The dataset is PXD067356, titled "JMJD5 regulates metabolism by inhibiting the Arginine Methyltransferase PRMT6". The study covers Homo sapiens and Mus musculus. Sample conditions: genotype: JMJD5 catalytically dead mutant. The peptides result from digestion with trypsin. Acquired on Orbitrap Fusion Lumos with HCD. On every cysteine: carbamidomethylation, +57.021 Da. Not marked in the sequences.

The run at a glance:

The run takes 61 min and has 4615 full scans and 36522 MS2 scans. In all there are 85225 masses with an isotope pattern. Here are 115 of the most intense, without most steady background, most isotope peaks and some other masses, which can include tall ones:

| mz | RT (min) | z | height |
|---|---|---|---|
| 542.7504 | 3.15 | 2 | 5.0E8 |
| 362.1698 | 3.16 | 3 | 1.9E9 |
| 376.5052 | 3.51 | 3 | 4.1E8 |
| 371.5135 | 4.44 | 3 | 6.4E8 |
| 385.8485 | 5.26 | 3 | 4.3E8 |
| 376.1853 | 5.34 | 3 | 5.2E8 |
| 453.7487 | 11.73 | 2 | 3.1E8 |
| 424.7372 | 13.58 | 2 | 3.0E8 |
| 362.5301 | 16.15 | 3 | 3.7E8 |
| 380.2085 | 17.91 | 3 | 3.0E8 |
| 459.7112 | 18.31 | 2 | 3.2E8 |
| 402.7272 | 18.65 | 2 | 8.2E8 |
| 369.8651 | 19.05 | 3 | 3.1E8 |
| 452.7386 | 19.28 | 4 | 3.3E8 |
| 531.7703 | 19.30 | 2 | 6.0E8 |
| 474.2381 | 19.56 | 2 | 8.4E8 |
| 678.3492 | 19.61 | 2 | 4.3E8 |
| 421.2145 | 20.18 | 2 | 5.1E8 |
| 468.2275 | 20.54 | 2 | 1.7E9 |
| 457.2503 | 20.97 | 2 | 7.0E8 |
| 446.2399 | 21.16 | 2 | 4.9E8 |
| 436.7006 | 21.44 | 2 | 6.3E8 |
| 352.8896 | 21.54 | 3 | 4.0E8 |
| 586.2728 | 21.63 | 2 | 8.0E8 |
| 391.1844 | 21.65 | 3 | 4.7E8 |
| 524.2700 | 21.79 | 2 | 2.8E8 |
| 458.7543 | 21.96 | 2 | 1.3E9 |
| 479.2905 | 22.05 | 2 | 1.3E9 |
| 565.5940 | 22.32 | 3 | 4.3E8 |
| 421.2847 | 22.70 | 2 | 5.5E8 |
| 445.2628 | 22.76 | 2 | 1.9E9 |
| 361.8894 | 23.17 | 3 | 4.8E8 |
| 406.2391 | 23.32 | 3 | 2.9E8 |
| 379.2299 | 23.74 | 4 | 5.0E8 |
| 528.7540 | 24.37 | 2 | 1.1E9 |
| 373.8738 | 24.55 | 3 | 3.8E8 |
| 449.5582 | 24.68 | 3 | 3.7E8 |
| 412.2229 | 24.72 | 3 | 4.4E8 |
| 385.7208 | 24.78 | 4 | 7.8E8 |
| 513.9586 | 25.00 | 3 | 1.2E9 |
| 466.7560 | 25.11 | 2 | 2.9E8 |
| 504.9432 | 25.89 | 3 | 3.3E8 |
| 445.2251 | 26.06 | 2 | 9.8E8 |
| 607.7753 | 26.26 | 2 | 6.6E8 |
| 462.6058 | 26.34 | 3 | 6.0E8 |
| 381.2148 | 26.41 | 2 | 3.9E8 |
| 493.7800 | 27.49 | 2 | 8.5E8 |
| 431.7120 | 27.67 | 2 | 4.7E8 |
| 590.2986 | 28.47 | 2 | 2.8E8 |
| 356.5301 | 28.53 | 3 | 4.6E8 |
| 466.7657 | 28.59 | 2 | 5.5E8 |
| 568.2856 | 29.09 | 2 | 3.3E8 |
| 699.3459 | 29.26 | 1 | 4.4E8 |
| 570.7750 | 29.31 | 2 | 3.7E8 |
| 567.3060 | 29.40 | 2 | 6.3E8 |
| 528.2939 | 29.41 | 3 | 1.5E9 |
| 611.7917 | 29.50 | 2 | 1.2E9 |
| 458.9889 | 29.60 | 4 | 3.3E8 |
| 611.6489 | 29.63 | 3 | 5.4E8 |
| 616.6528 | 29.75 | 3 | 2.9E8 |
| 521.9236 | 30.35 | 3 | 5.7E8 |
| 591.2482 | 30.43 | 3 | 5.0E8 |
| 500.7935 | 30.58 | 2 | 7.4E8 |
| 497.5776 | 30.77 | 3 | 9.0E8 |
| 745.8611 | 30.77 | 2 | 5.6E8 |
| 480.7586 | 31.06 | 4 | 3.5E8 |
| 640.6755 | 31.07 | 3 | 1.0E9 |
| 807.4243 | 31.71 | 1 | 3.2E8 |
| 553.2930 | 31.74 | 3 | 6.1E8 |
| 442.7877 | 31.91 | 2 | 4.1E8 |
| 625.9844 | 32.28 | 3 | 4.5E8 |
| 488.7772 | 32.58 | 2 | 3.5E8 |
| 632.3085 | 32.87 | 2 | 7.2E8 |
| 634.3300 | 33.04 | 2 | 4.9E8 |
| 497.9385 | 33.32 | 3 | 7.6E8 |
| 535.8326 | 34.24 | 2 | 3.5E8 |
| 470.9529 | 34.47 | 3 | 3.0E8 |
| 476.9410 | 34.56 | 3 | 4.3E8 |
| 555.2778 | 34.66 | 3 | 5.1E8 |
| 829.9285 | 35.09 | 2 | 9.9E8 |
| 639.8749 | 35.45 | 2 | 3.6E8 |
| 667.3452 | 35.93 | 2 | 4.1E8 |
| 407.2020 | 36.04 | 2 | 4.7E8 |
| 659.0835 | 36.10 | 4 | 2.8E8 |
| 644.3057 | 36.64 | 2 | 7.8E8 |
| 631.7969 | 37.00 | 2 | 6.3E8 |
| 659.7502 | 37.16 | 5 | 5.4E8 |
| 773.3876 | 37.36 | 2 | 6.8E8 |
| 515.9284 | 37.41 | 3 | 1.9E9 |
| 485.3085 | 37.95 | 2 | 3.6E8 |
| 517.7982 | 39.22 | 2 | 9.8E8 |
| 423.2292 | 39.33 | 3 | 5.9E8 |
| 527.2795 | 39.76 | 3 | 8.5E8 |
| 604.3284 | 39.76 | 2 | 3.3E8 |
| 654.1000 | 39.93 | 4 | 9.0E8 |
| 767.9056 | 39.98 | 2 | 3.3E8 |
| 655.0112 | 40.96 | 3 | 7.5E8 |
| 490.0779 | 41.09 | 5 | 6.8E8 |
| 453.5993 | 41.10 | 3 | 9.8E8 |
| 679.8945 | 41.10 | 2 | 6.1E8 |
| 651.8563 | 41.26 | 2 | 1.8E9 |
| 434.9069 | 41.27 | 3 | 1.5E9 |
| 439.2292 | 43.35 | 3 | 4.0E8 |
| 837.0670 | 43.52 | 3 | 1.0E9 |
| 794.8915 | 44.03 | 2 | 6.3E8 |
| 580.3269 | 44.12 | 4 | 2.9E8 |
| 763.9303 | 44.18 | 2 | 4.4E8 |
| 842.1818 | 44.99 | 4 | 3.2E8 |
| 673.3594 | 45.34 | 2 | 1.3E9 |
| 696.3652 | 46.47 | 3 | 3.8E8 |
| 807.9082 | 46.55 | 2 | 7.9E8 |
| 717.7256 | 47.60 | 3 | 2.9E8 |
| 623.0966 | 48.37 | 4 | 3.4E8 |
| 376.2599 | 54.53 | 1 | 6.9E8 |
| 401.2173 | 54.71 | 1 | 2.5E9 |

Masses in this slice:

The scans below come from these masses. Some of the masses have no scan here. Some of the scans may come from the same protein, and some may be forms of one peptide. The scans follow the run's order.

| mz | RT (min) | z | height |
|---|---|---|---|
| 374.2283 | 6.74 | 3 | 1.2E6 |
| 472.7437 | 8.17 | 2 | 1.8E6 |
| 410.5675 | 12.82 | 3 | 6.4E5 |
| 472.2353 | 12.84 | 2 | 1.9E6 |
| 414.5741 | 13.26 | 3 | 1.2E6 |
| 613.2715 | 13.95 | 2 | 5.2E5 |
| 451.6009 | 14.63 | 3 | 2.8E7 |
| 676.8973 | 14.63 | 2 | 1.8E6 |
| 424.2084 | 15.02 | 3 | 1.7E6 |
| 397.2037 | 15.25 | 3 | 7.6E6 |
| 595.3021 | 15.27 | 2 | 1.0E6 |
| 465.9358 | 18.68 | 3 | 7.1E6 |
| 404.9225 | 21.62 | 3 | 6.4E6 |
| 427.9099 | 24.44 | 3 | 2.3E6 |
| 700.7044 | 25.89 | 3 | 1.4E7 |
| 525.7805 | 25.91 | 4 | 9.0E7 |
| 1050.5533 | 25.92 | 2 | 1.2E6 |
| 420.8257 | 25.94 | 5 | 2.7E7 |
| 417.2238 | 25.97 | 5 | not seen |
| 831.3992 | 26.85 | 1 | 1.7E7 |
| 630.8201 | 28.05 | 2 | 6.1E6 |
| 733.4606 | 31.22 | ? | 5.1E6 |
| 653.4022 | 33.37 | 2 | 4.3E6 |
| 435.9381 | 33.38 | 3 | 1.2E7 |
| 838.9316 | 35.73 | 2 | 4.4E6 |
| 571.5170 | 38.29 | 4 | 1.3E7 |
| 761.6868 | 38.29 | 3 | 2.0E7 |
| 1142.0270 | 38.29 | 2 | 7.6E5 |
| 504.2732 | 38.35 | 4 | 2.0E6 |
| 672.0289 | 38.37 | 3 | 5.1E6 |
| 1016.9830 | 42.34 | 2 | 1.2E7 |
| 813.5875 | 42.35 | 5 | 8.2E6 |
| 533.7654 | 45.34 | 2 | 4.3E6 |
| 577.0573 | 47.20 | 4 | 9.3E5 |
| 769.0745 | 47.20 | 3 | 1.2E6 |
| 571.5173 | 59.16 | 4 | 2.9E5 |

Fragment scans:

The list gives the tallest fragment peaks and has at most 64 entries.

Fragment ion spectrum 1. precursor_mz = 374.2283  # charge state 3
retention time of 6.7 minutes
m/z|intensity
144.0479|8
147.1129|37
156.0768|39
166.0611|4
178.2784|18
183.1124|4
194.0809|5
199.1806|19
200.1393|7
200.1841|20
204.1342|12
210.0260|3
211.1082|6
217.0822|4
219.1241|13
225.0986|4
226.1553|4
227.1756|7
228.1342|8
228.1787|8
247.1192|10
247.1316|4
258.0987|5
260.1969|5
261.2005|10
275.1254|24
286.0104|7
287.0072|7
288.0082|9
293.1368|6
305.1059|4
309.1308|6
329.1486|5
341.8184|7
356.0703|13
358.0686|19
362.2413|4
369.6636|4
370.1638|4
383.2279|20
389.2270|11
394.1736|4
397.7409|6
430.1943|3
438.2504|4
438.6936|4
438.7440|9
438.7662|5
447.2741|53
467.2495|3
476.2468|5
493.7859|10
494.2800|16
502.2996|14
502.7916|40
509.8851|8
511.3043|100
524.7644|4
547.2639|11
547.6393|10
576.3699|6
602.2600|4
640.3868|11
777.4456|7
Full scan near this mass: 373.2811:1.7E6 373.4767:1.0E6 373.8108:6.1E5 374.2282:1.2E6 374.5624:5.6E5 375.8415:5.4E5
Marked peaks:
511.3043  y8(2+)
447.2741  y7(2+)
502.7916  y8-17(2+)
147.1129  y1
494.2800  int(VHTR)
502.2996  y8-18(2+)
389.2270  y6-17(2+)
640.3868  y5-17
228.1342  b2
777.4456  y6-17
200.1393  a2
397.7409  y6(2+)
211.1082  b2-17
438.7662  y7-17(2+)
226.1553  y2-18
Peptide candidates:
1) VQVHTRRPK 95%
Source protein: SRA stem-loop-interacting RNA-binding protein, mitochondrial (SLIRP, Q9GZT3)

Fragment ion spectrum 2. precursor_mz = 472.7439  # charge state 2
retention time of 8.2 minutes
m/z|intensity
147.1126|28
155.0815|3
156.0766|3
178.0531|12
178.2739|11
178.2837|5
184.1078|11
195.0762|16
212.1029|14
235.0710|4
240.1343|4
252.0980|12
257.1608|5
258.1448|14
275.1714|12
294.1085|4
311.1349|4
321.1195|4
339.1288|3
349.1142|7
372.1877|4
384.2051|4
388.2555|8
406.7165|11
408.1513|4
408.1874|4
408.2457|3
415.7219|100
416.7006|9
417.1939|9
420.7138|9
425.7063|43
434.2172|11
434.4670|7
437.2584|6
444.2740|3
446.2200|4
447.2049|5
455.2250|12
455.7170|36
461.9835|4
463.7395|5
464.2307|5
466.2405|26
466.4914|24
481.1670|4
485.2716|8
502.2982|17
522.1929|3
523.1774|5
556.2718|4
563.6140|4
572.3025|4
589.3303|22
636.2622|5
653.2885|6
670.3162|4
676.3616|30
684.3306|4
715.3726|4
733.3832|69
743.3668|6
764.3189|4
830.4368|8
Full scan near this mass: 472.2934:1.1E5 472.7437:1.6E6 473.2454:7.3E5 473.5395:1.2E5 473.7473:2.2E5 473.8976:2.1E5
Marked peaks:
415.7219  y8(2+)
733.3832  y7
676.3616  y6
147.1126  y1
589.3303  y5
502.2982  y4
195.0762  b2-17
212.1029  b2
258.1448  y2-17
252.0980  b3-17
275.1714  y2
184.1078  a2
406.7165  y8-18(2+)
388.2555  y3
485.2716  y4-17
830.4368  y8
653.2885  b7-17
257.1608  y2-18
464.2307  parent-17(2+)
463.7395  parent-18(2+)
556.2718  int(PGSSNL)
670.3162  b7
715.3726  y7-18
572.3025  y5-17
339.1288  b4-17
155.0815  int(PG)
Peptide candidates:
1) NPGSSNLQK 99%
Source protein: Transcriptional repressor NF-X1 (NFX1, Q12986)

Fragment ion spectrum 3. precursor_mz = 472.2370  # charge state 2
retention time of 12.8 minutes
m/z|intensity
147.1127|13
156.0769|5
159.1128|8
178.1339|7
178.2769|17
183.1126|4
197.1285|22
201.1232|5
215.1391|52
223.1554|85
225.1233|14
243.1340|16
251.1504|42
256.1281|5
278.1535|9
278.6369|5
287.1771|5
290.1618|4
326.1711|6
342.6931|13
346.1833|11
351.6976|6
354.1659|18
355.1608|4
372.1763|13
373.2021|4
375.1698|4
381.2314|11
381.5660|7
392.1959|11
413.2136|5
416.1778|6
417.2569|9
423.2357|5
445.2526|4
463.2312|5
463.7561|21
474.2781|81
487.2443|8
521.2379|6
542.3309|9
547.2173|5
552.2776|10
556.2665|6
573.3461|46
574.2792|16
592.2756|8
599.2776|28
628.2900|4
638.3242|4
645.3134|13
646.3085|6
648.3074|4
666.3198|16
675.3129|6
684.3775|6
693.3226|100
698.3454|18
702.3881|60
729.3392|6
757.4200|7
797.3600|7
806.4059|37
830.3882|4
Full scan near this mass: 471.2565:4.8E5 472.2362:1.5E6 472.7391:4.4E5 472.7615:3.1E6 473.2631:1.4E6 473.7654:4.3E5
Marked peaks:
693.3226  y6
223.1554  a2
251.1504  b2
806.4059  y7
666.3198  b6
147.1127  y1
392.1959  y3
552.2776  b5
278.1535  y2
592.2756  y5
797.3600  b7
416.1778  int(TAEN)
675.3129  y6-18
521.2379  y4
423.2357  b4
463.2312  parent-18(2+)
375.1698  y3-17
638.3242  a6
648.3074  b6-18
Peptide candidates:
1) HITAENMK 99%
Source protein: Coiled-coil domain-containing protein 66 (CCDC66, A2RUB6)

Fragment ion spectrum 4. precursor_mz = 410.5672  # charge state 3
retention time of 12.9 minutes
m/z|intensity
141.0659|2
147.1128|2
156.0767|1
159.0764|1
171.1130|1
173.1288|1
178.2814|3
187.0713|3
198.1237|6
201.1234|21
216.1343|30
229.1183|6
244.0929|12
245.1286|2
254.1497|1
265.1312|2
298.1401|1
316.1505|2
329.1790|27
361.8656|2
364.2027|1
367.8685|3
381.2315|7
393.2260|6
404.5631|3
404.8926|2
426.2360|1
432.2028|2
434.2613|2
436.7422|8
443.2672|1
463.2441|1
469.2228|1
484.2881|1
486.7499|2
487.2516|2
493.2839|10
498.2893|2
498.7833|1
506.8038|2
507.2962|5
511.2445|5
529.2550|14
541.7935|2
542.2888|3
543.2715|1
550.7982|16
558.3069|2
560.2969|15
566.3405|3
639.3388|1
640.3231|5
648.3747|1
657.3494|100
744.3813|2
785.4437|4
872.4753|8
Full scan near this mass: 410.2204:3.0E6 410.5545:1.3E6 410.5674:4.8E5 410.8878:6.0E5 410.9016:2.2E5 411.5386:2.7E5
Marked peaks: no ion series assigned
Peptide candidates: none found
Several fragments fit a peptide of similar m/z: GADLSKPPCRK, 3+, precursor 410.22. Ions: y1 147.1128, b3 244.0929, y3 463.2441, y4 560.2969, y5 657.3494, y6 785.4437, y7 872.4753

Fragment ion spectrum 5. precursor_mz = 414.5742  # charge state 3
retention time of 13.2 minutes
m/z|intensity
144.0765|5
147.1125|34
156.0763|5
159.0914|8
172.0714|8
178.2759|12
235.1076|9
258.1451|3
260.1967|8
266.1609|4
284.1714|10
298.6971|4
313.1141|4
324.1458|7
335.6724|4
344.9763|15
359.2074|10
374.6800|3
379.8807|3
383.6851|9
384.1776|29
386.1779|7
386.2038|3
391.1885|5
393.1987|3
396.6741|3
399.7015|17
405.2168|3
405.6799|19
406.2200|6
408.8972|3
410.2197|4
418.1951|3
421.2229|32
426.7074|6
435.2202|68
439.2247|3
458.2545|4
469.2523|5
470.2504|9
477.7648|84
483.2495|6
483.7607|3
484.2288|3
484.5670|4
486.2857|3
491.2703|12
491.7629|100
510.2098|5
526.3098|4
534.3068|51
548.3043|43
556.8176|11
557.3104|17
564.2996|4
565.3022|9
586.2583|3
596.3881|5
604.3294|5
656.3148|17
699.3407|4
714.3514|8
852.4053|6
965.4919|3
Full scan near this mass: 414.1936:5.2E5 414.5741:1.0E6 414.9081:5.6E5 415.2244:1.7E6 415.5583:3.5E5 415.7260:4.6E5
Marked peaks:
491.7629  b8(2+)
435.2202  b7(2+)
548.3043  b9(2+)
147.1125  y1
399.7015  b6(2+)
260.1967  y2
386.1779  b3
426.7074  b7-17(2+)
852.4053  b7-17
483.2495  b8-17(2+)
391.1885  b6-17(2+)
335.6724  b5(2+)
408.8972  parent-17(3+)
965.4919  b8-17
486.2857  y8(2+)
Peptide candidates:
1) NRDRQQAILK 99%
Source protein: Coiled-coil domain-containing protein 66 (CCDC66, A2RUB6)

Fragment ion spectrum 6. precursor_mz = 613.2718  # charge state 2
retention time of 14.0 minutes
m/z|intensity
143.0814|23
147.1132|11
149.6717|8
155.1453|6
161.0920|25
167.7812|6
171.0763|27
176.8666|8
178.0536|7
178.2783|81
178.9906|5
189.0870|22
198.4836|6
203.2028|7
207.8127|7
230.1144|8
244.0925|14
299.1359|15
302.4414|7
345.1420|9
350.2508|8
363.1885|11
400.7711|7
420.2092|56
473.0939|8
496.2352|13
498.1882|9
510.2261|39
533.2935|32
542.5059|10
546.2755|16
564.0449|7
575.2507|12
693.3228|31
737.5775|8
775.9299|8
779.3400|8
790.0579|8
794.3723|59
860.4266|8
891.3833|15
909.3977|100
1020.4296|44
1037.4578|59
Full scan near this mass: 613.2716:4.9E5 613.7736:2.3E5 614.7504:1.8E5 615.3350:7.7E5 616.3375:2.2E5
Marked peaks:
909.3977  y8
1037.4578  y9
794.3723  y7
420.2092  y4
1020.4296  y9-17
510.2261  y9-18(2+)
533.2935  y5
693.3228  y6
171.0763  b2-18
161.0920  a2
189.0870  b2
299.1359  b3-18
891.3833  y8-18
244.0925  int(QD)
363.1885  y3
147.1132  y1
345.1420  int(TQD)
230.1144  int(TQ)
Peptide candidates:
1) STQDTCIGSEK 99%
Source protein: Coiled-coil domain-containing protein 66 (CCDC66, A2RUB6)

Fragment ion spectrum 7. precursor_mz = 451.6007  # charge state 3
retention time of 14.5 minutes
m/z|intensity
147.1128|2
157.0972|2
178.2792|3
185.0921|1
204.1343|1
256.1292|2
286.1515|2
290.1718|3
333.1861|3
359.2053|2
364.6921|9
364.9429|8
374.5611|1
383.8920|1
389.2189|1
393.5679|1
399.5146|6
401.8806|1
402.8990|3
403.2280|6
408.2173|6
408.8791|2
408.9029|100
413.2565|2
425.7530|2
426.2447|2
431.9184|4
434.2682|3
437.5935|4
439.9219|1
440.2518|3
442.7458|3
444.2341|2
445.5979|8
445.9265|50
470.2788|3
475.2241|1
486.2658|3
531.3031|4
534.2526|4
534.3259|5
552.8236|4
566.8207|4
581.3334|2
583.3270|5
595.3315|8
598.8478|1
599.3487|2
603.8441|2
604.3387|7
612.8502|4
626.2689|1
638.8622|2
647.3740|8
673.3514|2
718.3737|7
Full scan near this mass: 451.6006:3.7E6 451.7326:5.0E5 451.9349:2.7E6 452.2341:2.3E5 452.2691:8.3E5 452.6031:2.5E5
Marked peaks:
445.9265  parent-17(3+)
445.5979  parent-18(3+)
595.3315  b12-17(2+)
534.3259  y11(2+)
566.8207  b11-17(2+)
531.3031  b10-17(2+)
486.2658  y6
434.2682  b7(2+)
286.1515  b2
147.1128  y1
425.7530  b7-17(2+)
603.8441  b12(2+)
599.3487  y12(2+) 13C
204.1343  y2
598.8478  y12(2+)
389.2189  y5
Peptide candidates:
1) RELGVRRPGGAGK 99%
Source protein: Ribosome quality control complex subunit TCF25 (TCF25, Q9BQ70)

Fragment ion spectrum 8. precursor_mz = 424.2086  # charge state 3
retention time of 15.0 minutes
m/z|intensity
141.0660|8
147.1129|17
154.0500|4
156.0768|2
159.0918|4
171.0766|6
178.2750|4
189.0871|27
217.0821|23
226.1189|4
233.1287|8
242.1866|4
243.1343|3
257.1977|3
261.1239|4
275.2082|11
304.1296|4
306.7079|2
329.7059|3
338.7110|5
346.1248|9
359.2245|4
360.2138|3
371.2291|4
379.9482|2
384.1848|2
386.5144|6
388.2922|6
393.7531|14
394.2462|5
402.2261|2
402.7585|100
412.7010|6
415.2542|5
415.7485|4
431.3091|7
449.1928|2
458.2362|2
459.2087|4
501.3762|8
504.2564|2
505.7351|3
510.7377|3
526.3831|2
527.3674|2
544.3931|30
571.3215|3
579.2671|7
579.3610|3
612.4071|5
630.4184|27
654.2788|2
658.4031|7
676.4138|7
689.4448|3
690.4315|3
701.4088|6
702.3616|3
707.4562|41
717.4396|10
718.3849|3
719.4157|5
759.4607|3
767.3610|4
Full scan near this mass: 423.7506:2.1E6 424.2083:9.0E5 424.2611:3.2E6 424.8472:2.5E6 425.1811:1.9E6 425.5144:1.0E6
Marked peaks:
147.1129  y1
579.2671  y9(2+)
386.5144  y9(3+)
159.0918  W immonium
767.3610  b6
510.7377  y8(2+)
505.7351  b8(2+)
504.2564  y4
384.1848  b6(2+)
Peptide candidates:
1) LHRCEAWGNK 90%
Source protein: Zinc finger protein 552 (ZNF552, Q9H707) (or a close relative)

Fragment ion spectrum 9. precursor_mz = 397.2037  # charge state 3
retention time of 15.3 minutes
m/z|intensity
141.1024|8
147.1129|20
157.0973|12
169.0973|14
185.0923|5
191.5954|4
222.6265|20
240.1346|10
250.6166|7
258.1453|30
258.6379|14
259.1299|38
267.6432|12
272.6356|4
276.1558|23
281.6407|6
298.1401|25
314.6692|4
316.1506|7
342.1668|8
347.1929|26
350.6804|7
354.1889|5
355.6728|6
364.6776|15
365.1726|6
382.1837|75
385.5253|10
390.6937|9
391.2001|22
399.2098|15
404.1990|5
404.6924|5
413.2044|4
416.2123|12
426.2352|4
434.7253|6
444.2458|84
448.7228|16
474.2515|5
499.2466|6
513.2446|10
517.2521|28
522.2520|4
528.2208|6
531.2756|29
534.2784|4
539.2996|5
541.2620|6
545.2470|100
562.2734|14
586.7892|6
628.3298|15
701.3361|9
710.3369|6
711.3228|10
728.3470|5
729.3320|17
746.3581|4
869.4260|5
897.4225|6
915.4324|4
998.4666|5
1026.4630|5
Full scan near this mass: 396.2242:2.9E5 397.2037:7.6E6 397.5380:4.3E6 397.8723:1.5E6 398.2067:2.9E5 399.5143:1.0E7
Marked peaks:
545.2470  b4-17
444.2458  y4
382.1837  b3-17
259.1299  y2-17
258.1453  y2-18
531.2756  y5
347.1929  y3
298.1401  int(PAE)
276.1558  y2
391.2001  parent-18(3+)
222.6265  y4(2+)
147.1129  y1
729.3320  b6-17
448.7228  b8-18(2+)
364.6776  b6-18(2+)
628.3298  y6
399.2098  b3
169.0973  int(PA)
562.2734  b4
157.0973  int(PS-28)
513.2446  b9-18(2+)
141.1024  int(PA-28)
365.1726  b6-17(2+)
897.4225  b8-17
281.6407  b4(2+)
728.3470  b6-18
185.0923  int(PS)
1026.4630  b9-17
474.2515  y8(2+)
191.5954  b3-17(2+)
426.2352  y4-18
746.3581  b6
272.6356  b4-18(2+)
522.2520  b9(2+)
534.2784  a4
413.2044  b7-18(2+)
314.6692  y6(2+)
Peptide candidates:
1) QNRYPSPAEK 99%
Source protein: Homeobox protein SIX4 (SIX4, Q9UIU6)

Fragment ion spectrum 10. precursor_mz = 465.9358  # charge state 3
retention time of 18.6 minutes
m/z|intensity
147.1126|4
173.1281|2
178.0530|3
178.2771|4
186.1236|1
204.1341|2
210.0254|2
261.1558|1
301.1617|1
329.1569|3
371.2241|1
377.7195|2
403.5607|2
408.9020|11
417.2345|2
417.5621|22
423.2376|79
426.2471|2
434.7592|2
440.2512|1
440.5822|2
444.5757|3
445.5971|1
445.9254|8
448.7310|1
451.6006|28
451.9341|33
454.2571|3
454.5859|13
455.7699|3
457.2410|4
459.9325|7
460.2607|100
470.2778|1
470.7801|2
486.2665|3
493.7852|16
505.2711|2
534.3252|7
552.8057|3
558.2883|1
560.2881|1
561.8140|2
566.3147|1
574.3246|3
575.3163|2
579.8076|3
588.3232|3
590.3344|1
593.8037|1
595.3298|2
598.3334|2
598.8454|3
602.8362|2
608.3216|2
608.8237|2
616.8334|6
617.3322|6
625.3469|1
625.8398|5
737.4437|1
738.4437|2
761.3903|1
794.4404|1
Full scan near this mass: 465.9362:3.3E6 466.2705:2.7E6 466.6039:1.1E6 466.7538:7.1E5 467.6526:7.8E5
Relative to scan 7, this peptide measures about 43.01 Da heavier. Recurring here: that scan's y1, y2, y6, y11(2+) and y12(2+). Shifted by that mass, divided by the ion's charge: scan 7's b2 to 329.1569, b7(2+) to 455.7699, b12(2+) to 625.3469.
Marked peaks:
460.2607  parent-17(3+)
534.3252  y11(2+)
459.9325  parent-18(3+)
617.3322  b12-17(2+) 13C
616.8334  b12-17(2+)
147.1126  y1
552.8057  b10-17(2+)
486.2665  y6
598.8454  y12(2+)
588.3232  b11-17(2+)
329.1569  b2
455.7699  b7(2+)
204.1341  y2
598.3334  b5
377.7195  b6(2+)
301.1617  a2
625.3469  b12(2+)
186.1236  y2-18
590.3344  y12-17(2+)
Peptide candidates:
1) [Carbamyl]-RELGVRRPGGAGK 70%
Source protein: Ribosome quality control complex subunit TCF25 (TCF25, Q9BQ70), if the peptide is right

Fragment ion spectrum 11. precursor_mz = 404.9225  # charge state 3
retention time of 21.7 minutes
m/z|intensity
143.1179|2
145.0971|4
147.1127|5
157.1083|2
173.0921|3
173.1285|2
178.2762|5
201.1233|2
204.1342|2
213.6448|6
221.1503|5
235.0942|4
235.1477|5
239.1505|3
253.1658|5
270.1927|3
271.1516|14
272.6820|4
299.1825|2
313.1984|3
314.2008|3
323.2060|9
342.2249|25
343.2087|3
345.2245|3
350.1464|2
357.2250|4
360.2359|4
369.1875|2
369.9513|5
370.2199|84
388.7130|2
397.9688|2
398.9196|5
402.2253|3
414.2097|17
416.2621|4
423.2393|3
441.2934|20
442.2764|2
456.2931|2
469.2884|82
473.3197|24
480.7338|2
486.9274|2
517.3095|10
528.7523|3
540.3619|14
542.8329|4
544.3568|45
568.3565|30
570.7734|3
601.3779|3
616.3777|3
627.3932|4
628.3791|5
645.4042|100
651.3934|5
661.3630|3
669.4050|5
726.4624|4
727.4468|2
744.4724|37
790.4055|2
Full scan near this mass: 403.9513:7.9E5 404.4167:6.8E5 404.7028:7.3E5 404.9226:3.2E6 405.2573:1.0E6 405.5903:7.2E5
Marked peaks:
645.4042  y6
370.2199  b3
469.2884  b4
544.3568  y5
744.4724  y7
568.3565  b5
342.2249  a3
473.3197  y4
441.2934  a4
540.3619  a5
271.1516  b2
323.2060  y6(2+)
628.3791  y6-17
651.3934  b6-18
669.4050  b6
147.1127  y1
398.9196  parent-18(3+)
235.1477  b4(2+)
726.4624  y7-18
360.2359  y3
627.3932  y6-18
272.6820  y5(2+)
145.0971  int(TA-28)
314.2008  y6-18(2+)
270.1927  int(IR)
173.0921  int(TA)
343.2087  y3-17
442.2764  int(TAIR)
204.1342  y2
201.1233  int(VT)
727.4468  y7-17
173.1285  int(VT-28)
456.2931  y4-17
Peptide candidates:
1) RNVVVTAIRGK 99%
Source protein: Transcriptional repressor NF-X1 (NFX1, Q12986)

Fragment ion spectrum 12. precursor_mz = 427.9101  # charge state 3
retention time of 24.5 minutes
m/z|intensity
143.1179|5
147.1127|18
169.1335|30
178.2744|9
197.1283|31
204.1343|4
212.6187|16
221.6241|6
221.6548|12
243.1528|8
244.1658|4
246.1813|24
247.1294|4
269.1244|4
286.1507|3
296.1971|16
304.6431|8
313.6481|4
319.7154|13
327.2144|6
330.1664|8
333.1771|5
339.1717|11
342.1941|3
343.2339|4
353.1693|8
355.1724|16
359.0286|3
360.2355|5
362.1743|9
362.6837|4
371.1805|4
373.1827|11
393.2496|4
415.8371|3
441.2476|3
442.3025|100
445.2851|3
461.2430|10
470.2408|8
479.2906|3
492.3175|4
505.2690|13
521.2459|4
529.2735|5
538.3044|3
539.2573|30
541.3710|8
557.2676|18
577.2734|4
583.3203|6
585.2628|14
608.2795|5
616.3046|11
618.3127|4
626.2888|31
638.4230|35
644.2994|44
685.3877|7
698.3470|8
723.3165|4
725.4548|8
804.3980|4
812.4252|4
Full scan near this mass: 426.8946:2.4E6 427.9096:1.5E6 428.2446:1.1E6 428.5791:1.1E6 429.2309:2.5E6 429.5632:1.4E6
Marked peaks:
442.3025  y4
644.2994  b6
638.4230  y6
626.2888  b6-18
197.1283  int(PV)
169.1335  int(PV-28)
539.2573  b5-18
246.1813  y2
147.1127  y1
557.2676  b5
296.1971  int(VPV)
355.1724  b3-18
319.7154  y6(2+)
221.6548  y4(2+)
373.1827  b3
616.3046  a6
362.1743  b7-18(2+)
541.3710  y5
470.2408  b4
725.4548  y7
529.2735  a5
492.3175  int(PVPVV)
371.1805  b7(2+)
269.1244  b2-17
393.2496  int(PVPV)
313.6481  b6-18(2+)
286.1507  b2
Peptide candidates:
1) ERSPSSPVPVVK 99%
Source protein: Coiled-coil domain-containing protein 66 (CCDC66, A2RUB6)

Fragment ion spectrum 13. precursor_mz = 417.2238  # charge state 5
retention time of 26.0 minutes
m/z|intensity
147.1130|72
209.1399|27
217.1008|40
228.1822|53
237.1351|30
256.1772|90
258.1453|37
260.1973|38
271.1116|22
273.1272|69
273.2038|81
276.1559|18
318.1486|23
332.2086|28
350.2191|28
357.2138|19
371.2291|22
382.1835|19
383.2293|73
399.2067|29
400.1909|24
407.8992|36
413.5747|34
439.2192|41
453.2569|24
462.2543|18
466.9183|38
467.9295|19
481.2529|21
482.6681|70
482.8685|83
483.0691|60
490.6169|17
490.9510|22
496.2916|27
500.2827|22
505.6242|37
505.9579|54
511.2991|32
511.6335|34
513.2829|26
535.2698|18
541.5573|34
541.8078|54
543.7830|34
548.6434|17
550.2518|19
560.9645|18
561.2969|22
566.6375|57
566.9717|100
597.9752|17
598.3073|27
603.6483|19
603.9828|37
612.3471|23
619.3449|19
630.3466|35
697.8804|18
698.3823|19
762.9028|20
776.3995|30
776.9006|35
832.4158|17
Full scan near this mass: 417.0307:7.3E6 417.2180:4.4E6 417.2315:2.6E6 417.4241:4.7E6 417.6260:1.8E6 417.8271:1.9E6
Marked peaks:
147.1130  y1
466.9183  b11(3+)
260.1973  y2
776.9006  y13-17(2+)
237.1351  b2
776.3995  y13-18(2+)
350.2191  b3
332.2086  b3-18
209.1399  a2
513.2829  b4
612.3471  b5
371.2291  y3
Peptide candidates:
1) HVLYVEHRHLNPDTE[Dehydrated]LK 25%
2) HVLYVE[Dehydrated]HRHLNPDTELK 20%
3) HVLYVEHRHLNPDT[Dehydrated]ELK 20%
4) HVLYVEHRHLNPD[Dehydrated]TELK 15%
Localization is not certain.
Source protein: Ribosome quality control complex subunit TCF25 (TCF25, Q9BQ70)

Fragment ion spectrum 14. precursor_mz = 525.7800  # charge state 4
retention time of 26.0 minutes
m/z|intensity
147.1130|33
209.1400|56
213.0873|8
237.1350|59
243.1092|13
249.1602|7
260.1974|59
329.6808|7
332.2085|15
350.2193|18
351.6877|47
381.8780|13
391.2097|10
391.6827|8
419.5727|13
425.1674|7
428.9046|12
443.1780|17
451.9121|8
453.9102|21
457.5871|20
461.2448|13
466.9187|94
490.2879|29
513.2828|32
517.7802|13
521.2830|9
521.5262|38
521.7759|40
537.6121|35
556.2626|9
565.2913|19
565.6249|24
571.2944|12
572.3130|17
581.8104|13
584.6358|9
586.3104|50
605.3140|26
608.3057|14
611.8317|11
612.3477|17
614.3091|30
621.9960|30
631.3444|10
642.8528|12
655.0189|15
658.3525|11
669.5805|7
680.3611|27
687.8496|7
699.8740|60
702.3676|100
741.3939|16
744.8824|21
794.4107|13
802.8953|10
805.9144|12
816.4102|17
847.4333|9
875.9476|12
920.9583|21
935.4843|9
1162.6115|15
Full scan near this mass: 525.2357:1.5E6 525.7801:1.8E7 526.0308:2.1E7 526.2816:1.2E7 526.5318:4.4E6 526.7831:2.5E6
Marked peaks:
702.3676  y6
466.9187  b11(3+)
699.8740  b11(2+)
260.1974  y2
237.1350  b2
209.1400  a2
586.3104  b9(2+)
351.6877  y6(2+)
521.7759  parent-17(4+) 13C
521.5262  parent-17(4+)
537.6121  b13(3+)
147.1130  y1
513.2828  b4
614.3091  b15(3+)
621.9960  y15(3+)
490.2879  y4
680.3611  y11(2+)
605.3140  y5
744.8824  y12(2+)
453.9102  y11(3+)
920.9583  b15(2+)
350.2193  b3
612.3477  b5
443.1780  int(PDTE)
816.4102  y7
741.3939  b6
332.2085  b3-18
655.0189  y16(3+)
794.4107  y13(2+)
517.7802  b8(2+)
571.2944  b14(3+)
428.9046  b10(3+)
642.8528  b10(2+)
805.9144  b13(2+)
875.9476  y14(2+)
611.8317  y10(2+)
391.2097  b9(3+)
521.2830  parent-18(4+)
847.4333  b14-18(2+)
556.2626  int(PDTEL)
213.0873  int(PD)
Peptide candidates:
1) HVLYVEHRHLNPDTELK 99%
Source protein: Ribosome quality control complex subunit TCF25 (TCF25, Q9BQ70)

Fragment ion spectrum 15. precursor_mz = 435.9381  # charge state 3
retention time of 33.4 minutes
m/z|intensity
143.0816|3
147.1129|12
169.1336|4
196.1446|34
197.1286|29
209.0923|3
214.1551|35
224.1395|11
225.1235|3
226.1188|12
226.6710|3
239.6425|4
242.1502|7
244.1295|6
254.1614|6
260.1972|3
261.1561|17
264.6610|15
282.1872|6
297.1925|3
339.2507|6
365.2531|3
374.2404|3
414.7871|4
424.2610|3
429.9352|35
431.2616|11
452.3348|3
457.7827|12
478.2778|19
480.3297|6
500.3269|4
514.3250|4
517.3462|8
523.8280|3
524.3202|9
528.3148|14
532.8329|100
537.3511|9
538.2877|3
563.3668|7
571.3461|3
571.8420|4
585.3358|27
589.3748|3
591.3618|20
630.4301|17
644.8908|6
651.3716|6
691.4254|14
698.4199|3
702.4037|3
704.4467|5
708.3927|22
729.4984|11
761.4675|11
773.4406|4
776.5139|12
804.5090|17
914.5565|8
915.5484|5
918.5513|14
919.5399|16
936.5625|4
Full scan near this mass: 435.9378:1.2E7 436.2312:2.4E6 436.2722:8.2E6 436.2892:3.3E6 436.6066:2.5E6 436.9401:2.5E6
Marked peaks:
532.8329  y10(2+)
214.1551  a2
429.9352  parent-18(3+)
585.3358  y6
591.3618  b5-17
478.2778  b4-17
261.1561  y2
264.6610  y5(2+)
528.3148  y5
457.7827  b9-18(2+)
147.1129  y1
431.2616  y4
224.1395  b2-18
761.4675  b7-17
537.3511  int(PRILG)
524.3202  y10-17(2+)
914.5565  b9-18
242.1502  b2
480.3297  int(IPRI)
244.1295  y2-17
254.1614  int(PR)
915.5484  b9-17
704.4467  b6-17
514.3250  b10-18(2+)
571.8420  b11-17(2+)
239.6425  b4-17(2+)
225.1235  b2-17
698.4199  y7
571.3461  b11-18(2+)
589.3748  y11(2+)
374.2404  y3
Peptide candidates:
1) QIPRILGPGLNK 99%
Source protein: Large ribosomal subunit protein uL1 (RPL10A, P62906)

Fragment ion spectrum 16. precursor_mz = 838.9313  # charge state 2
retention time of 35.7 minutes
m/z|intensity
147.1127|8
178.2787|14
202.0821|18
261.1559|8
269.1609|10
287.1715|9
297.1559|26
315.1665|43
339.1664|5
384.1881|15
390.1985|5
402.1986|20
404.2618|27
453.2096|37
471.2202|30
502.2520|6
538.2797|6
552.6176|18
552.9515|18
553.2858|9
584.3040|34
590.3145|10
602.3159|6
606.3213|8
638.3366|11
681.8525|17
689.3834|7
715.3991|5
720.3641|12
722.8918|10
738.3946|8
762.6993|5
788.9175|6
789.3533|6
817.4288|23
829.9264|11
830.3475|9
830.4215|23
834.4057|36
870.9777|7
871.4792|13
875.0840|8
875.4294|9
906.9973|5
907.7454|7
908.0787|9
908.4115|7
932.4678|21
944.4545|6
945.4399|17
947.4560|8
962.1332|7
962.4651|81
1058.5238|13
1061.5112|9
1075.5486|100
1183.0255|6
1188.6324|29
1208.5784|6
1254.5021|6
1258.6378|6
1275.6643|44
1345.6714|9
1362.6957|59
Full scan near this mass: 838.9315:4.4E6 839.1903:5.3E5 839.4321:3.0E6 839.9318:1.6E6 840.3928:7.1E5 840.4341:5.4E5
Marked peaks: no ion series assigned
Peptide candidates: unassigned

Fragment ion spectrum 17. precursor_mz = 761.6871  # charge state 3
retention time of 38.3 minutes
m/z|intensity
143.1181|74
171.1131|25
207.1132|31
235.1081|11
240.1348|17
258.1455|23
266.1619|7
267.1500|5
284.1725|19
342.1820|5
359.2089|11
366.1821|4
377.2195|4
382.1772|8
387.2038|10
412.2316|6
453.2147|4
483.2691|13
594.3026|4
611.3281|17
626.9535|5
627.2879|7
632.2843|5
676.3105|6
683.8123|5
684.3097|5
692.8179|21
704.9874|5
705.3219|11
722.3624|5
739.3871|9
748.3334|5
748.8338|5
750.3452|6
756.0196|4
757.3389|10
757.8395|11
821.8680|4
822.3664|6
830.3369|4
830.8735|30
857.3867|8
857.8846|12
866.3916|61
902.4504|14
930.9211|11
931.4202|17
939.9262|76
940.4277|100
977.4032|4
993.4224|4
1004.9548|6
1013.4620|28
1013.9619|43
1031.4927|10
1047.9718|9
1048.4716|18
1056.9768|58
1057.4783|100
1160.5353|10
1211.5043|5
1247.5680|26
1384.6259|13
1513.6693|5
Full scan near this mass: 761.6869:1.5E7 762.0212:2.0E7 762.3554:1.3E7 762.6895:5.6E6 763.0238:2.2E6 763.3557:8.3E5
Marked peaks:
940.4277  y15(2+) 13C
1057.4783  y17(2+) 13C
939.9262  y15(2+)
143.1181  a2
866.3916  y14(2+)
1056.9768  y17(2+)
1013.9619  y16(2+) 13C
207.1132  int(SF-28)
830.8735  y13(2+)
1013.4620  y16(2+)
1247.5680  y10
171.1131  b2
258.1455  b3
692.8179  y11(2+)
284.1725  y2
1048.4716  y17-17(2+)
240.1348  b3-18
931.4202  y15-17(2+)
611.3281  y5
902.4504  y7
483.2691  y4
1384.6259  y11
857.8846  y14-17(2+)
705.3219  y17(3+) 13C
235.1081  int(SF)
757.8395  y12(2+) 13C
930.9211  y15-18(2+)
757.3389  y12(2+)
387.2038  b4-18
1160.5353  y9
1031.4927  y8
739.3871  y6
1047.9718  y17-18(2+)
857.3867  y14-18(2+)
382.1772  int(SFF)
266.1619  y2-18
1004.9548  y16-17(2+)
822.3664  y13-17(2+)
412.2316  y3
748.8338  y12-18(2+) 13C
748.3334  y12-18(2+)
704.9874  y17(3+)
1513.6693  y12
722.3624  y6-17
684.3097  y11-17(2+)
683.8123  y11-18(2+)
366.1821  int(FFA)
453.2147  int(SFFA)
756.0196  parent-17(3+)
594.3026  y5-17
821.8680  y13-18(2+)
Peptide candidates:
1) GLSFFAFEHSEEYQQAQHK 99%
Source protein: Ribosome quality control complex subunit TCF25 (TCF25, Q9BQ70)

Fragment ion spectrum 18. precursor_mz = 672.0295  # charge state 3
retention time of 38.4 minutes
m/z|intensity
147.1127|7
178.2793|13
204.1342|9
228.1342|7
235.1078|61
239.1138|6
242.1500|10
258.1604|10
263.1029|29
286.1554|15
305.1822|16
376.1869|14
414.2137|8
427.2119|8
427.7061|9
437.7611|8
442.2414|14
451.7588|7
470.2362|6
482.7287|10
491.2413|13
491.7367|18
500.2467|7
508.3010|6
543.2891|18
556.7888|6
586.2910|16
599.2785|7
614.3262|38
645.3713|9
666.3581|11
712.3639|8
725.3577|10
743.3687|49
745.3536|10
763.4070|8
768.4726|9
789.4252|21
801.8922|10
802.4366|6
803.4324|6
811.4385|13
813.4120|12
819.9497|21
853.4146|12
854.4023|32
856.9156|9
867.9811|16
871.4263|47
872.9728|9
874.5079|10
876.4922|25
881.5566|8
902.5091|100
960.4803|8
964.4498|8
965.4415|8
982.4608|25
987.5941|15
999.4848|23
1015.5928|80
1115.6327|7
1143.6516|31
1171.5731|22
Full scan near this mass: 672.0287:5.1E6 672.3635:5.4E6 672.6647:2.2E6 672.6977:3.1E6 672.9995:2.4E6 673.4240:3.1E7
Marked peaks:
902.5091  b8
1015.5928  b9
235.1078  a2
743.3687  y7
871.4263  y8
614.3262  y6
854.4023  y8-17
1143.6516  b10
263.1029  b2
876.4922  y16(2+)
982.4608  y9-17
999.4848  y9
789.4252  b7
819.9497  y15(2+)
491.7367  y9-17(2+)
543.2891  y5
305.1822  y3
867.9811  y16-17(2+)
987.5941  a9
442.2414  y4
376.1869  b3
491.2413  y9-18(2+)
811.4385  y15-17(2+)
853.4146  y8-18
666.3581  parent-17(3+)
725.3577  y7-18
242.1500  int(LQ)
427.7061  y8-17(2+)
645.3713  b5
204.1342  y2
427.2119  y8-18(2+)
763.4070  y14(2+)
500.2467  y9(2+)
147.1127  y1
451.7588  b8(2+)
508.3010  b9(2+)
239.1138  int(TH)
556.7888  y10(2+)
Peptide candidates:
1) DFLLRSGLLQQEATHTGK 99%
Source protein: Zinc finger protein 552 (ZNF552, Q9H707)
Probably co-isolated: VWQLGSSSPNFTLEGHEK, 3+, precursor 672.67. Ions: b2 286.1554, b3 414.2137, y4 470.2362, y5 599.2785, y6 712.3639, y7 813.4120, y8 960.4803, y10 1171.5731

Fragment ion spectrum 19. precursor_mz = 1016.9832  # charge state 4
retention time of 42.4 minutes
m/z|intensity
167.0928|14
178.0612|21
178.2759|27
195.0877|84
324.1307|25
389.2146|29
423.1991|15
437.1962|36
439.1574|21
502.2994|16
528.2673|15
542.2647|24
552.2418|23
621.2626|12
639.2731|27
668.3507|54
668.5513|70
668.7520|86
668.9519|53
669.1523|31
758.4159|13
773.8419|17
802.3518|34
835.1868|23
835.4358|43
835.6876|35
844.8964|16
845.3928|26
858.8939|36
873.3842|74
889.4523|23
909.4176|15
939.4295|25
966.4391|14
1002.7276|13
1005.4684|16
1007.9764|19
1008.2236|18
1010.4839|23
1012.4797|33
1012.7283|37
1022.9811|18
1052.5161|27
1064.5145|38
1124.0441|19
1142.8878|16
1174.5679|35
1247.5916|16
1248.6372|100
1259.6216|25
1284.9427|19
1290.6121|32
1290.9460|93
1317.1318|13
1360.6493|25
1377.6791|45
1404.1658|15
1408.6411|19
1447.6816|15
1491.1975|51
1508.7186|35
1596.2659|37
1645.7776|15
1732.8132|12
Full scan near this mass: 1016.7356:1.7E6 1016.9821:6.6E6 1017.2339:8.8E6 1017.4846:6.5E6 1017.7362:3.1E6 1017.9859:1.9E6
Marked peaks:
1248.6372  y11
1290.9460  y36(3+) 13C
195.0877  b2
873.3842  b8
1491.1975  y28(2+)
1377.6791  y12
1064.5145  y30(3+)
1012.7283  parent-17(4+) 13C
1596.2659  y30(2+)
858.8939  b17(2+)
437.1962  b8(2+)
1508.7186  y13
1174.5679  y21(2+)
802.3518  b16(2+)
1012.4797  parent-17(4+)
1290.6121  y36(3+)
389.2146  y4
1052.5161  y9
639.2731  b6
845.3928  a8
1360.6493  y25(2+)
324.1307  b3
1259.6216  y23(2+)
939.4295  b27(3+)
542.2647  b10(2+)
889.4523  y8
552.2418  b5
1010.4839  y18(2+)
439.1574  b4
1408.6411  b27(2+)
1124.0441  y20(2+)
1022.9811  b20(2+)
773.8419  b15(2+)
502.2994  y5
1247.5916  y35(3+)
909.4176  b18(2+)
1447.6816  y27(2+)
1404.1658  y26(2+)
1645.7776  y14
966.4391  b19(2+)
167.0928  a2
758.4159  y7
1317.1318  y24(2+)
621.2626  b6-18
1732.8132  y15
Peptide candidates:
1) GHEDLSPHPLSSSSDGITNLSLSSHMEPVYMQQIGNAK as its M+1 isotope 99%
Source protein: Homeobox protein SIX4 (SIX4, Q9UIU6)

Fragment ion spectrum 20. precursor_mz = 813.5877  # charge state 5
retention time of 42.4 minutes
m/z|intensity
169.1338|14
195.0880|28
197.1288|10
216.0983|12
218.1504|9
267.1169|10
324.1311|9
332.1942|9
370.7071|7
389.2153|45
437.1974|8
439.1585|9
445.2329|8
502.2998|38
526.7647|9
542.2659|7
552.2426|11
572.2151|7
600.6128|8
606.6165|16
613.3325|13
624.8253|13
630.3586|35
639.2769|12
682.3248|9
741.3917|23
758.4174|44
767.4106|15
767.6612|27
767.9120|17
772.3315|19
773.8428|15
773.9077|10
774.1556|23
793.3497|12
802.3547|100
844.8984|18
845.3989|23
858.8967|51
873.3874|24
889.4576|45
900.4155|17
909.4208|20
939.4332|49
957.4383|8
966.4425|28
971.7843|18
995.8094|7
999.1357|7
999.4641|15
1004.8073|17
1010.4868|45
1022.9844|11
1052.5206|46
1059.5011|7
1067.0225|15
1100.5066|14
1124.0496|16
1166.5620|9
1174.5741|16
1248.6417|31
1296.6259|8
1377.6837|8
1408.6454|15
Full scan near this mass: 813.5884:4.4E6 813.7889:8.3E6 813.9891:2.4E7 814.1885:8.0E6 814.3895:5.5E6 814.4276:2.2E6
Marked peaks:
802.3547  b16(2+)
858.8967  b17(2+)
939.4332  b27(3+)
1052.5206  y9
1010.4868  y18(2+)
389.2153  y4
889.4576  y8
758.4174  y7
502.2998  y5
630.3586  y6
1248.6417  y11
966.4425  b19(2+)
195.0880  b2
873.3874  b8
741.3917  y7-17
909.4208  b18(2+)
971.7843  b28(3+)
1004.8073  b29(3+)
900.4155  b18-18(2+)
606.6165  b18(3+)
1174.5741  y21(2+)
1124.0496  y20(2+)
1408.6454  b27(2+)
773.8428  b15(2+)
1067.0225  y19(2+)
169.1338  int(PV-28)
613.3325  y6-17
624.8253  y11(2+)
639.2769  b6
793.3497  b16-18(2+)
216.0983  int(TN)
1022.9844  b20(2+)
552.2426  b5
197.1288  int(PV)
1166.5620  b23(2+)
332.1942  y3
218.1504  y2
324.1311  b3
526.7647  y9(2+)
682.3248  b20(3+)
439.1585  b4
445.2329  y8(2+)
957.4383  b19-18(2+)
1377.6837  y12
437.1974  b8(2+)
542.2659  b10(2+)
Peptide candidates:
1) GHEDLSPHPLSSSSDGITNLSLSSHMEPVYMQQIGNAK 99%
Source protein: Homeobox protein SIX4 (SIX4, Q9UIU6)

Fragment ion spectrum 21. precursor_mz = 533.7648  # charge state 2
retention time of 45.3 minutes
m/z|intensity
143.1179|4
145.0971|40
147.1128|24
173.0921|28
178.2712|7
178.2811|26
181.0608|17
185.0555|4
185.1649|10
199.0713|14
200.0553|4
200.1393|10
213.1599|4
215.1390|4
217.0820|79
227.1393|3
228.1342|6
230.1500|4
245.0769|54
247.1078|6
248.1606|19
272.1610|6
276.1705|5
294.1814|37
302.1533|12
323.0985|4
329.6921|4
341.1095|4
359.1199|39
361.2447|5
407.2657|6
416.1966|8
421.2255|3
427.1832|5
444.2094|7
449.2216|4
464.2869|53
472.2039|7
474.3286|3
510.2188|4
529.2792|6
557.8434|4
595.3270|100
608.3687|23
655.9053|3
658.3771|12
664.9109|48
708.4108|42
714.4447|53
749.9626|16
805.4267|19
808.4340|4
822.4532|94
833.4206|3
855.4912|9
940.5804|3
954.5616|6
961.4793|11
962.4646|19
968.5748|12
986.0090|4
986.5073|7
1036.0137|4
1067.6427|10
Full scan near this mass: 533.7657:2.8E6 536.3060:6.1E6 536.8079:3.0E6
Marked peaks:
595.3270  y5
822.4532  y7
217.0820  a2
245.0769  b2
464.2869  y4
708.4108  y6
359.1199  b3
294.1814  y2
147.1128  y1
805.4267  y7-17
302.1533  int(IMG)
200.1393  int(NI-28)
416.1966  int(NIMG)
472.2039  b4
444.2094  a4
228.1342  int(NI)
407.2657  y3
276.1705  y2-18
449.2216  int(MGLF)
341.1095  b3-18
Peptide candidates:
1) DENIMGLFK 99%
Source protein: Coiled-coil domain-containing protein 66 (CCDC66, A2RUB6)

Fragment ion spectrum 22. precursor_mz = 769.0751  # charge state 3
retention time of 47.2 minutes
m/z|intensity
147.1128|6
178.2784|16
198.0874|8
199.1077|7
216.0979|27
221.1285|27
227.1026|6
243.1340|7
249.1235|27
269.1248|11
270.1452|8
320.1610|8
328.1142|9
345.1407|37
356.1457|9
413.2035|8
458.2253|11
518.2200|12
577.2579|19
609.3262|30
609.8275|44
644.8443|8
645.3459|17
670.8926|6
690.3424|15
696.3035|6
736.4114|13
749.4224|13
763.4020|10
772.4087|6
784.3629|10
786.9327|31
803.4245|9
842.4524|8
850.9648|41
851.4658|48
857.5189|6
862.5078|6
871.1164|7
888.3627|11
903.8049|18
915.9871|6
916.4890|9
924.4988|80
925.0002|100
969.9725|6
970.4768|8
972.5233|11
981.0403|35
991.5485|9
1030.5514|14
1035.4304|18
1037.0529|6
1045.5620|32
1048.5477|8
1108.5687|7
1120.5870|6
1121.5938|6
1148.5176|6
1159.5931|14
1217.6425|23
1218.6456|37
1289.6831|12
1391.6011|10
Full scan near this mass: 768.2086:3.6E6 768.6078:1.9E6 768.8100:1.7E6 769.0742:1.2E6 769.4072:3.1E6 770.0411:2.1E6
Marked peaks:
925.0002  y15(2+) 13C
924.4988  y15(2+)
851.4658  y14(2+) 13C
850.9648  y14(2+)
345.1407  b3
981.0403  y16(2+)
1045.5620  y17(2+)
786.9327  y13(2+)
216.0979  b2
736.4114  y12(2+)
458.2253  b4
972.5233  y16-17(2+)
763.4020  parent-17(3+)
916.4890  y15-17(2+) 13C
328.1142  b3-17
198.0874  b2-18
842.4524  y14-17(2+)
915.9871  y15-17(2+)
1037.0529  y17-17(2+)
147.1128  y1
670.8926  y11(2+)
857.5189  y7
Peptide candidates:
1) TNELFQTMQRAQELAQRLK 99%
Source protein: Coiled-coil domain-containing protein 66 (CCDC66, A2RUB6)
Probably co-isolated: RDENVCNFLEGGLLIGGSDNK, 3+, precursor 769.71. Ions: y6 577.2579, y7 690.3424, y8 803.4245, b7 888.3627, y11 1030.5514, b8 1035.4304, b9 1148.5176, y12 1159.5931, b12 1391.6011

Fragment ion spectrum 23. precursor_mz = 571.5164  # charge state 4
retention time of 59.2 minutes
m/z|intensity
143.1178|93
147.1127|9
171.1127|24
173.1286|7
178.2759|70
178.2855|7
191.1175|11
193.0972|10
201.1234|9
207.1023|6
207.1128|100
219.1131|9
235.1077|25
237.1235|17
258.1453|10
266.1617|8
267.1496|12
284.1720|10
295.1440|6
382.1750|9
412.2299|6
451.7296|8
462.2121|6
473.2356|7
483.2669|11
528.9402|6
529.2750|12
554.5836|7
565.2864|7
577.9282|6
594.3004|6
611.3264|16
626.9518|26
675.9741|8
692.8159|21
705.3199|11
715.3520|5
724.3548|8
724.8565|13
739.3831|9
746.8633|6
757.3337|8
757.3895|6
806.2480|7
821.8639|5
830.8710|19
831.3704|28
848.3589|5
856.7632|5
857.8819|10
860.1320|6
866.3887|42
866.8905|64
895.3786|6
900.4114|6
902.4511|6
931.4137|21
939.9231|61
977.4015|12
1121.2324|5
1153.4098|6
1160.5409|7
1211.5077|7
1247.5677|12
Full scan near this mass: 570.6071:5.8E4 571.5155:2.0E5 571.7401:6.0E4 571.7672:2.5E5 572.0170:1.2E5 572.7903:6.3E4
Same neutral mass as scan 17, in a different charge state, but 21 min later. Recurring here: scan 17's y7, y9, y10, y11(2+), y12(2+), y13(2+), y14(2+) and y15(2+).
Marked peaks:
207.1128  int(SF-28)
143.1178  a2
866.8905  y14(2+) 13C
939.9231  y15(2+)
866.3887  y14(2+)
831.3704  y13(2+) 13C
626.9518  y15(3+)
235.1077  int(SF)
171.1127  b2
692.8159  y11(2+)
931.4137  y15-17(2+)
830.8710  y13(2+)
611.3264  y5
267.1496  int(FF-28)
1247.5677  y10
483.2669  y4
191.1175  int(FA-28)
284.1720  y2
857.8819  y14-17(2+)
258.1453  b3
201.1234  int(LS)
739.3831  y6
382.1750  int(SFF)
219.1131  int(FA)
147.1127  y1
675.9741  y16(3+)
757.3337  y12(2+)
451.7296  y7(2+)
266.1617  y2-18
173.1286  int(LS-28)
1160.5409  y9
462.2121  y11(3+)
577.9282  y14(3+)
902.4511  y7
295.1440  int(FF)
412.2299  y3
594.3004  y5-17
821.8639  y13-18(2+)
Peptide candidates:
1) GLSFFAFEHSEEYQQAQHK 99%
Source protein: Ribosome quality control complex subunit TCF25 (TCF25, Q9BQ70)

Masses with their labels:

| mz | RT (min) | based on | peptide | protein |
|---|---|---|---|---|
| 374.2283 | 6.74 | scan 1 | VQVHTRRPK | SLIRP |
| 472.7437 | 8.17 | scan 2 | NPGSSNLQK | NFX1 |
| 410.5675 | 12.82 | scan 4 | unknown | - |
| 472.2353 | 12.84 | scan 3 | HITAENMK | CCDC66 |
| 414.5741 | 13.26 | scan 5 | NRDRQQAILK | CCDC66 |
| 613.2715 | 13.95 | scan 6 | STQDTCIGSEK | CCDC66 |
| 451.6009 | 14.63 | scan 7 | RELGVRRPGGAGK | TCF25 |
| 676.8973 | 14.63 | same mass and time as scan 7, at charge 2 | RELGVRRPGGAGK | TCF25 |
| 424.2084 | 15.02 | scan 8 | LHRCEAWGNK | ZNF552 (or a close relative) |
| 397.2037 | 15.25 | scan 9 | QNRYPSPAEK | SIX4 |
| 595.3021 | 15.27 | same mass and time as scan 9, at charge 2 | QNRYPSPAEK | SIX4 |
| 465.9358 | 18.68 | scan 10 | [Carbamyl]-RELGVRRPGGAGK (uncertain) | TCF25, if the peptide is right |
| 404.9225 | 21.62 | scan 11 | RNVVVTAIRGK | NFX1 |
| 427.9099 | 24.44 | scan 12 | ERSPSSPVPVVK | CCDC66 |
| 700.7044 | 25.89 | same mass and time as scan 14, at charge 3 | HVLYVEHRHLNPDTELK | TCF25 |
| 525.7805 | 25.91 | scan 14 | HVLYVEHRHLNPDTELK | TCF25 |
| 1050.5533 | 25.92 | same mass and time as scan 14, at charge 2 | HVLYVEHRHLNPDTELK | TCF25 |
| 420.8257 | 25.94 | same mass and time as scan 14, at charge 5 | HVLYVEHRHLNPDTELK | TCF25 |
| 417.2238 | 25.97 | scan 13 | HVLYVEHRHLNPDTE[Dehydrated]LK (site uncertain) | TCF25 |
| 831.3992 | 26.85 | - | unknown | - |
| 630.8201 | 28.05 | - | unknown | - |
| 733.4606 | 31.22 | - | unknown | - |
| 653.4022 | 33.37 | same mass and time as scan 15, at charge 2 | QIPRILGPGLNK | RPL10A |
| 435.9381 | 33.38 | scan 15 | QIPRILGPGLNK | RPL10A |
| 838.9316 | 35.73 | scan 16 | unknown | - |
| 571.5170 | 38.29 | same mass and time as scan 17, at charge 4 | GLSFFAFEHSEEYQQAQHK | TCF25 |
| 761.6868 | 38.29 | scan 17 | GLSFFAFEHSEEYQQAQHK | TCF25 |
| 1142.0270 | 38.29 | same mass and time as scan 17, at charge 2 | GLSFFAFEHSEEYQQAQHK | TCF25 |
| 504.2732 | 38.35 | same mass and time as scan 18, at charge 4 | DFLLRSGLLQQEATHTGK | ZNF552 |
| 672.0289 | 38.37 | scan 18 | DFLLRSGLLQQEATHTGK | ZNF552 |
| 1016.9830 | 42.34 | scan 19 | GHEDLSPHPLSSSSDGITNLSLSSHMEPVYMQQIGNAK as its M+1 isotope | SIX4 |
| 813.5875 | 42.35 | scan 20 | GHEDLSPHPLSSSSDGITNLSLSSHMEPVYMQQIGNAK | SIX4 |
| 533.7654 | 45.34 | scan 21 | DENIMGLFK | CCDC66 |
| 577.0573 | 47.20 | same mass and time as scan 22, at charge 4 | TNELFQTMQRAQELAQRLK | CCDC66 |
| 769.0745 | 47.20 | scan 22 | TNELFQTMQRAQELAQRLK | CCDC66 |
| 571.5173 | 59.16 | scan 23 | GLSFFAFEHSEEYQQAQHK | TCF25 |

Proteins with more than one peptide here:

- Scans 2 and 11: 2 peptides of Transcriptional repressor NF-X1 (NFX1, Q12986). These scans cover residues 1054-1064 and 1098-1106 of its 1120 residues.
- Scans 3, 5, 6, 12, 21 and 22: 6 peptides of Coiled-coil domain-containing protein 66 (CCDC66, A2RUB6). These scans cover residues 56-66, 139-146, 197-205, 529-547, 792-803 and 904-913 of its 948 residues.
- Scans 7, 13, 14, 17 and 23: 3 peptides of Ribosome quality control complex subunit TCF25 (TCF25, Q9BQ70). These scans cover residues 41-53, 176-192 and 244-262 of its 676 residues. Scan 10 may belong here too.
- Scans 8 and 18: 2 peptides of Zinc finger protein 552 (ZNF552, Q9H707). These scans cover residues 118-127 and 177-194 of its 407 residues. 1 of the peptides could also come from a close relative.
- Scans 9, 19 and 20: 2 peptides of Homeobox protein SIX4 (SIX4, Q9UIU6). These scans cover residues 244-253 and 303-340 of its 781 residues.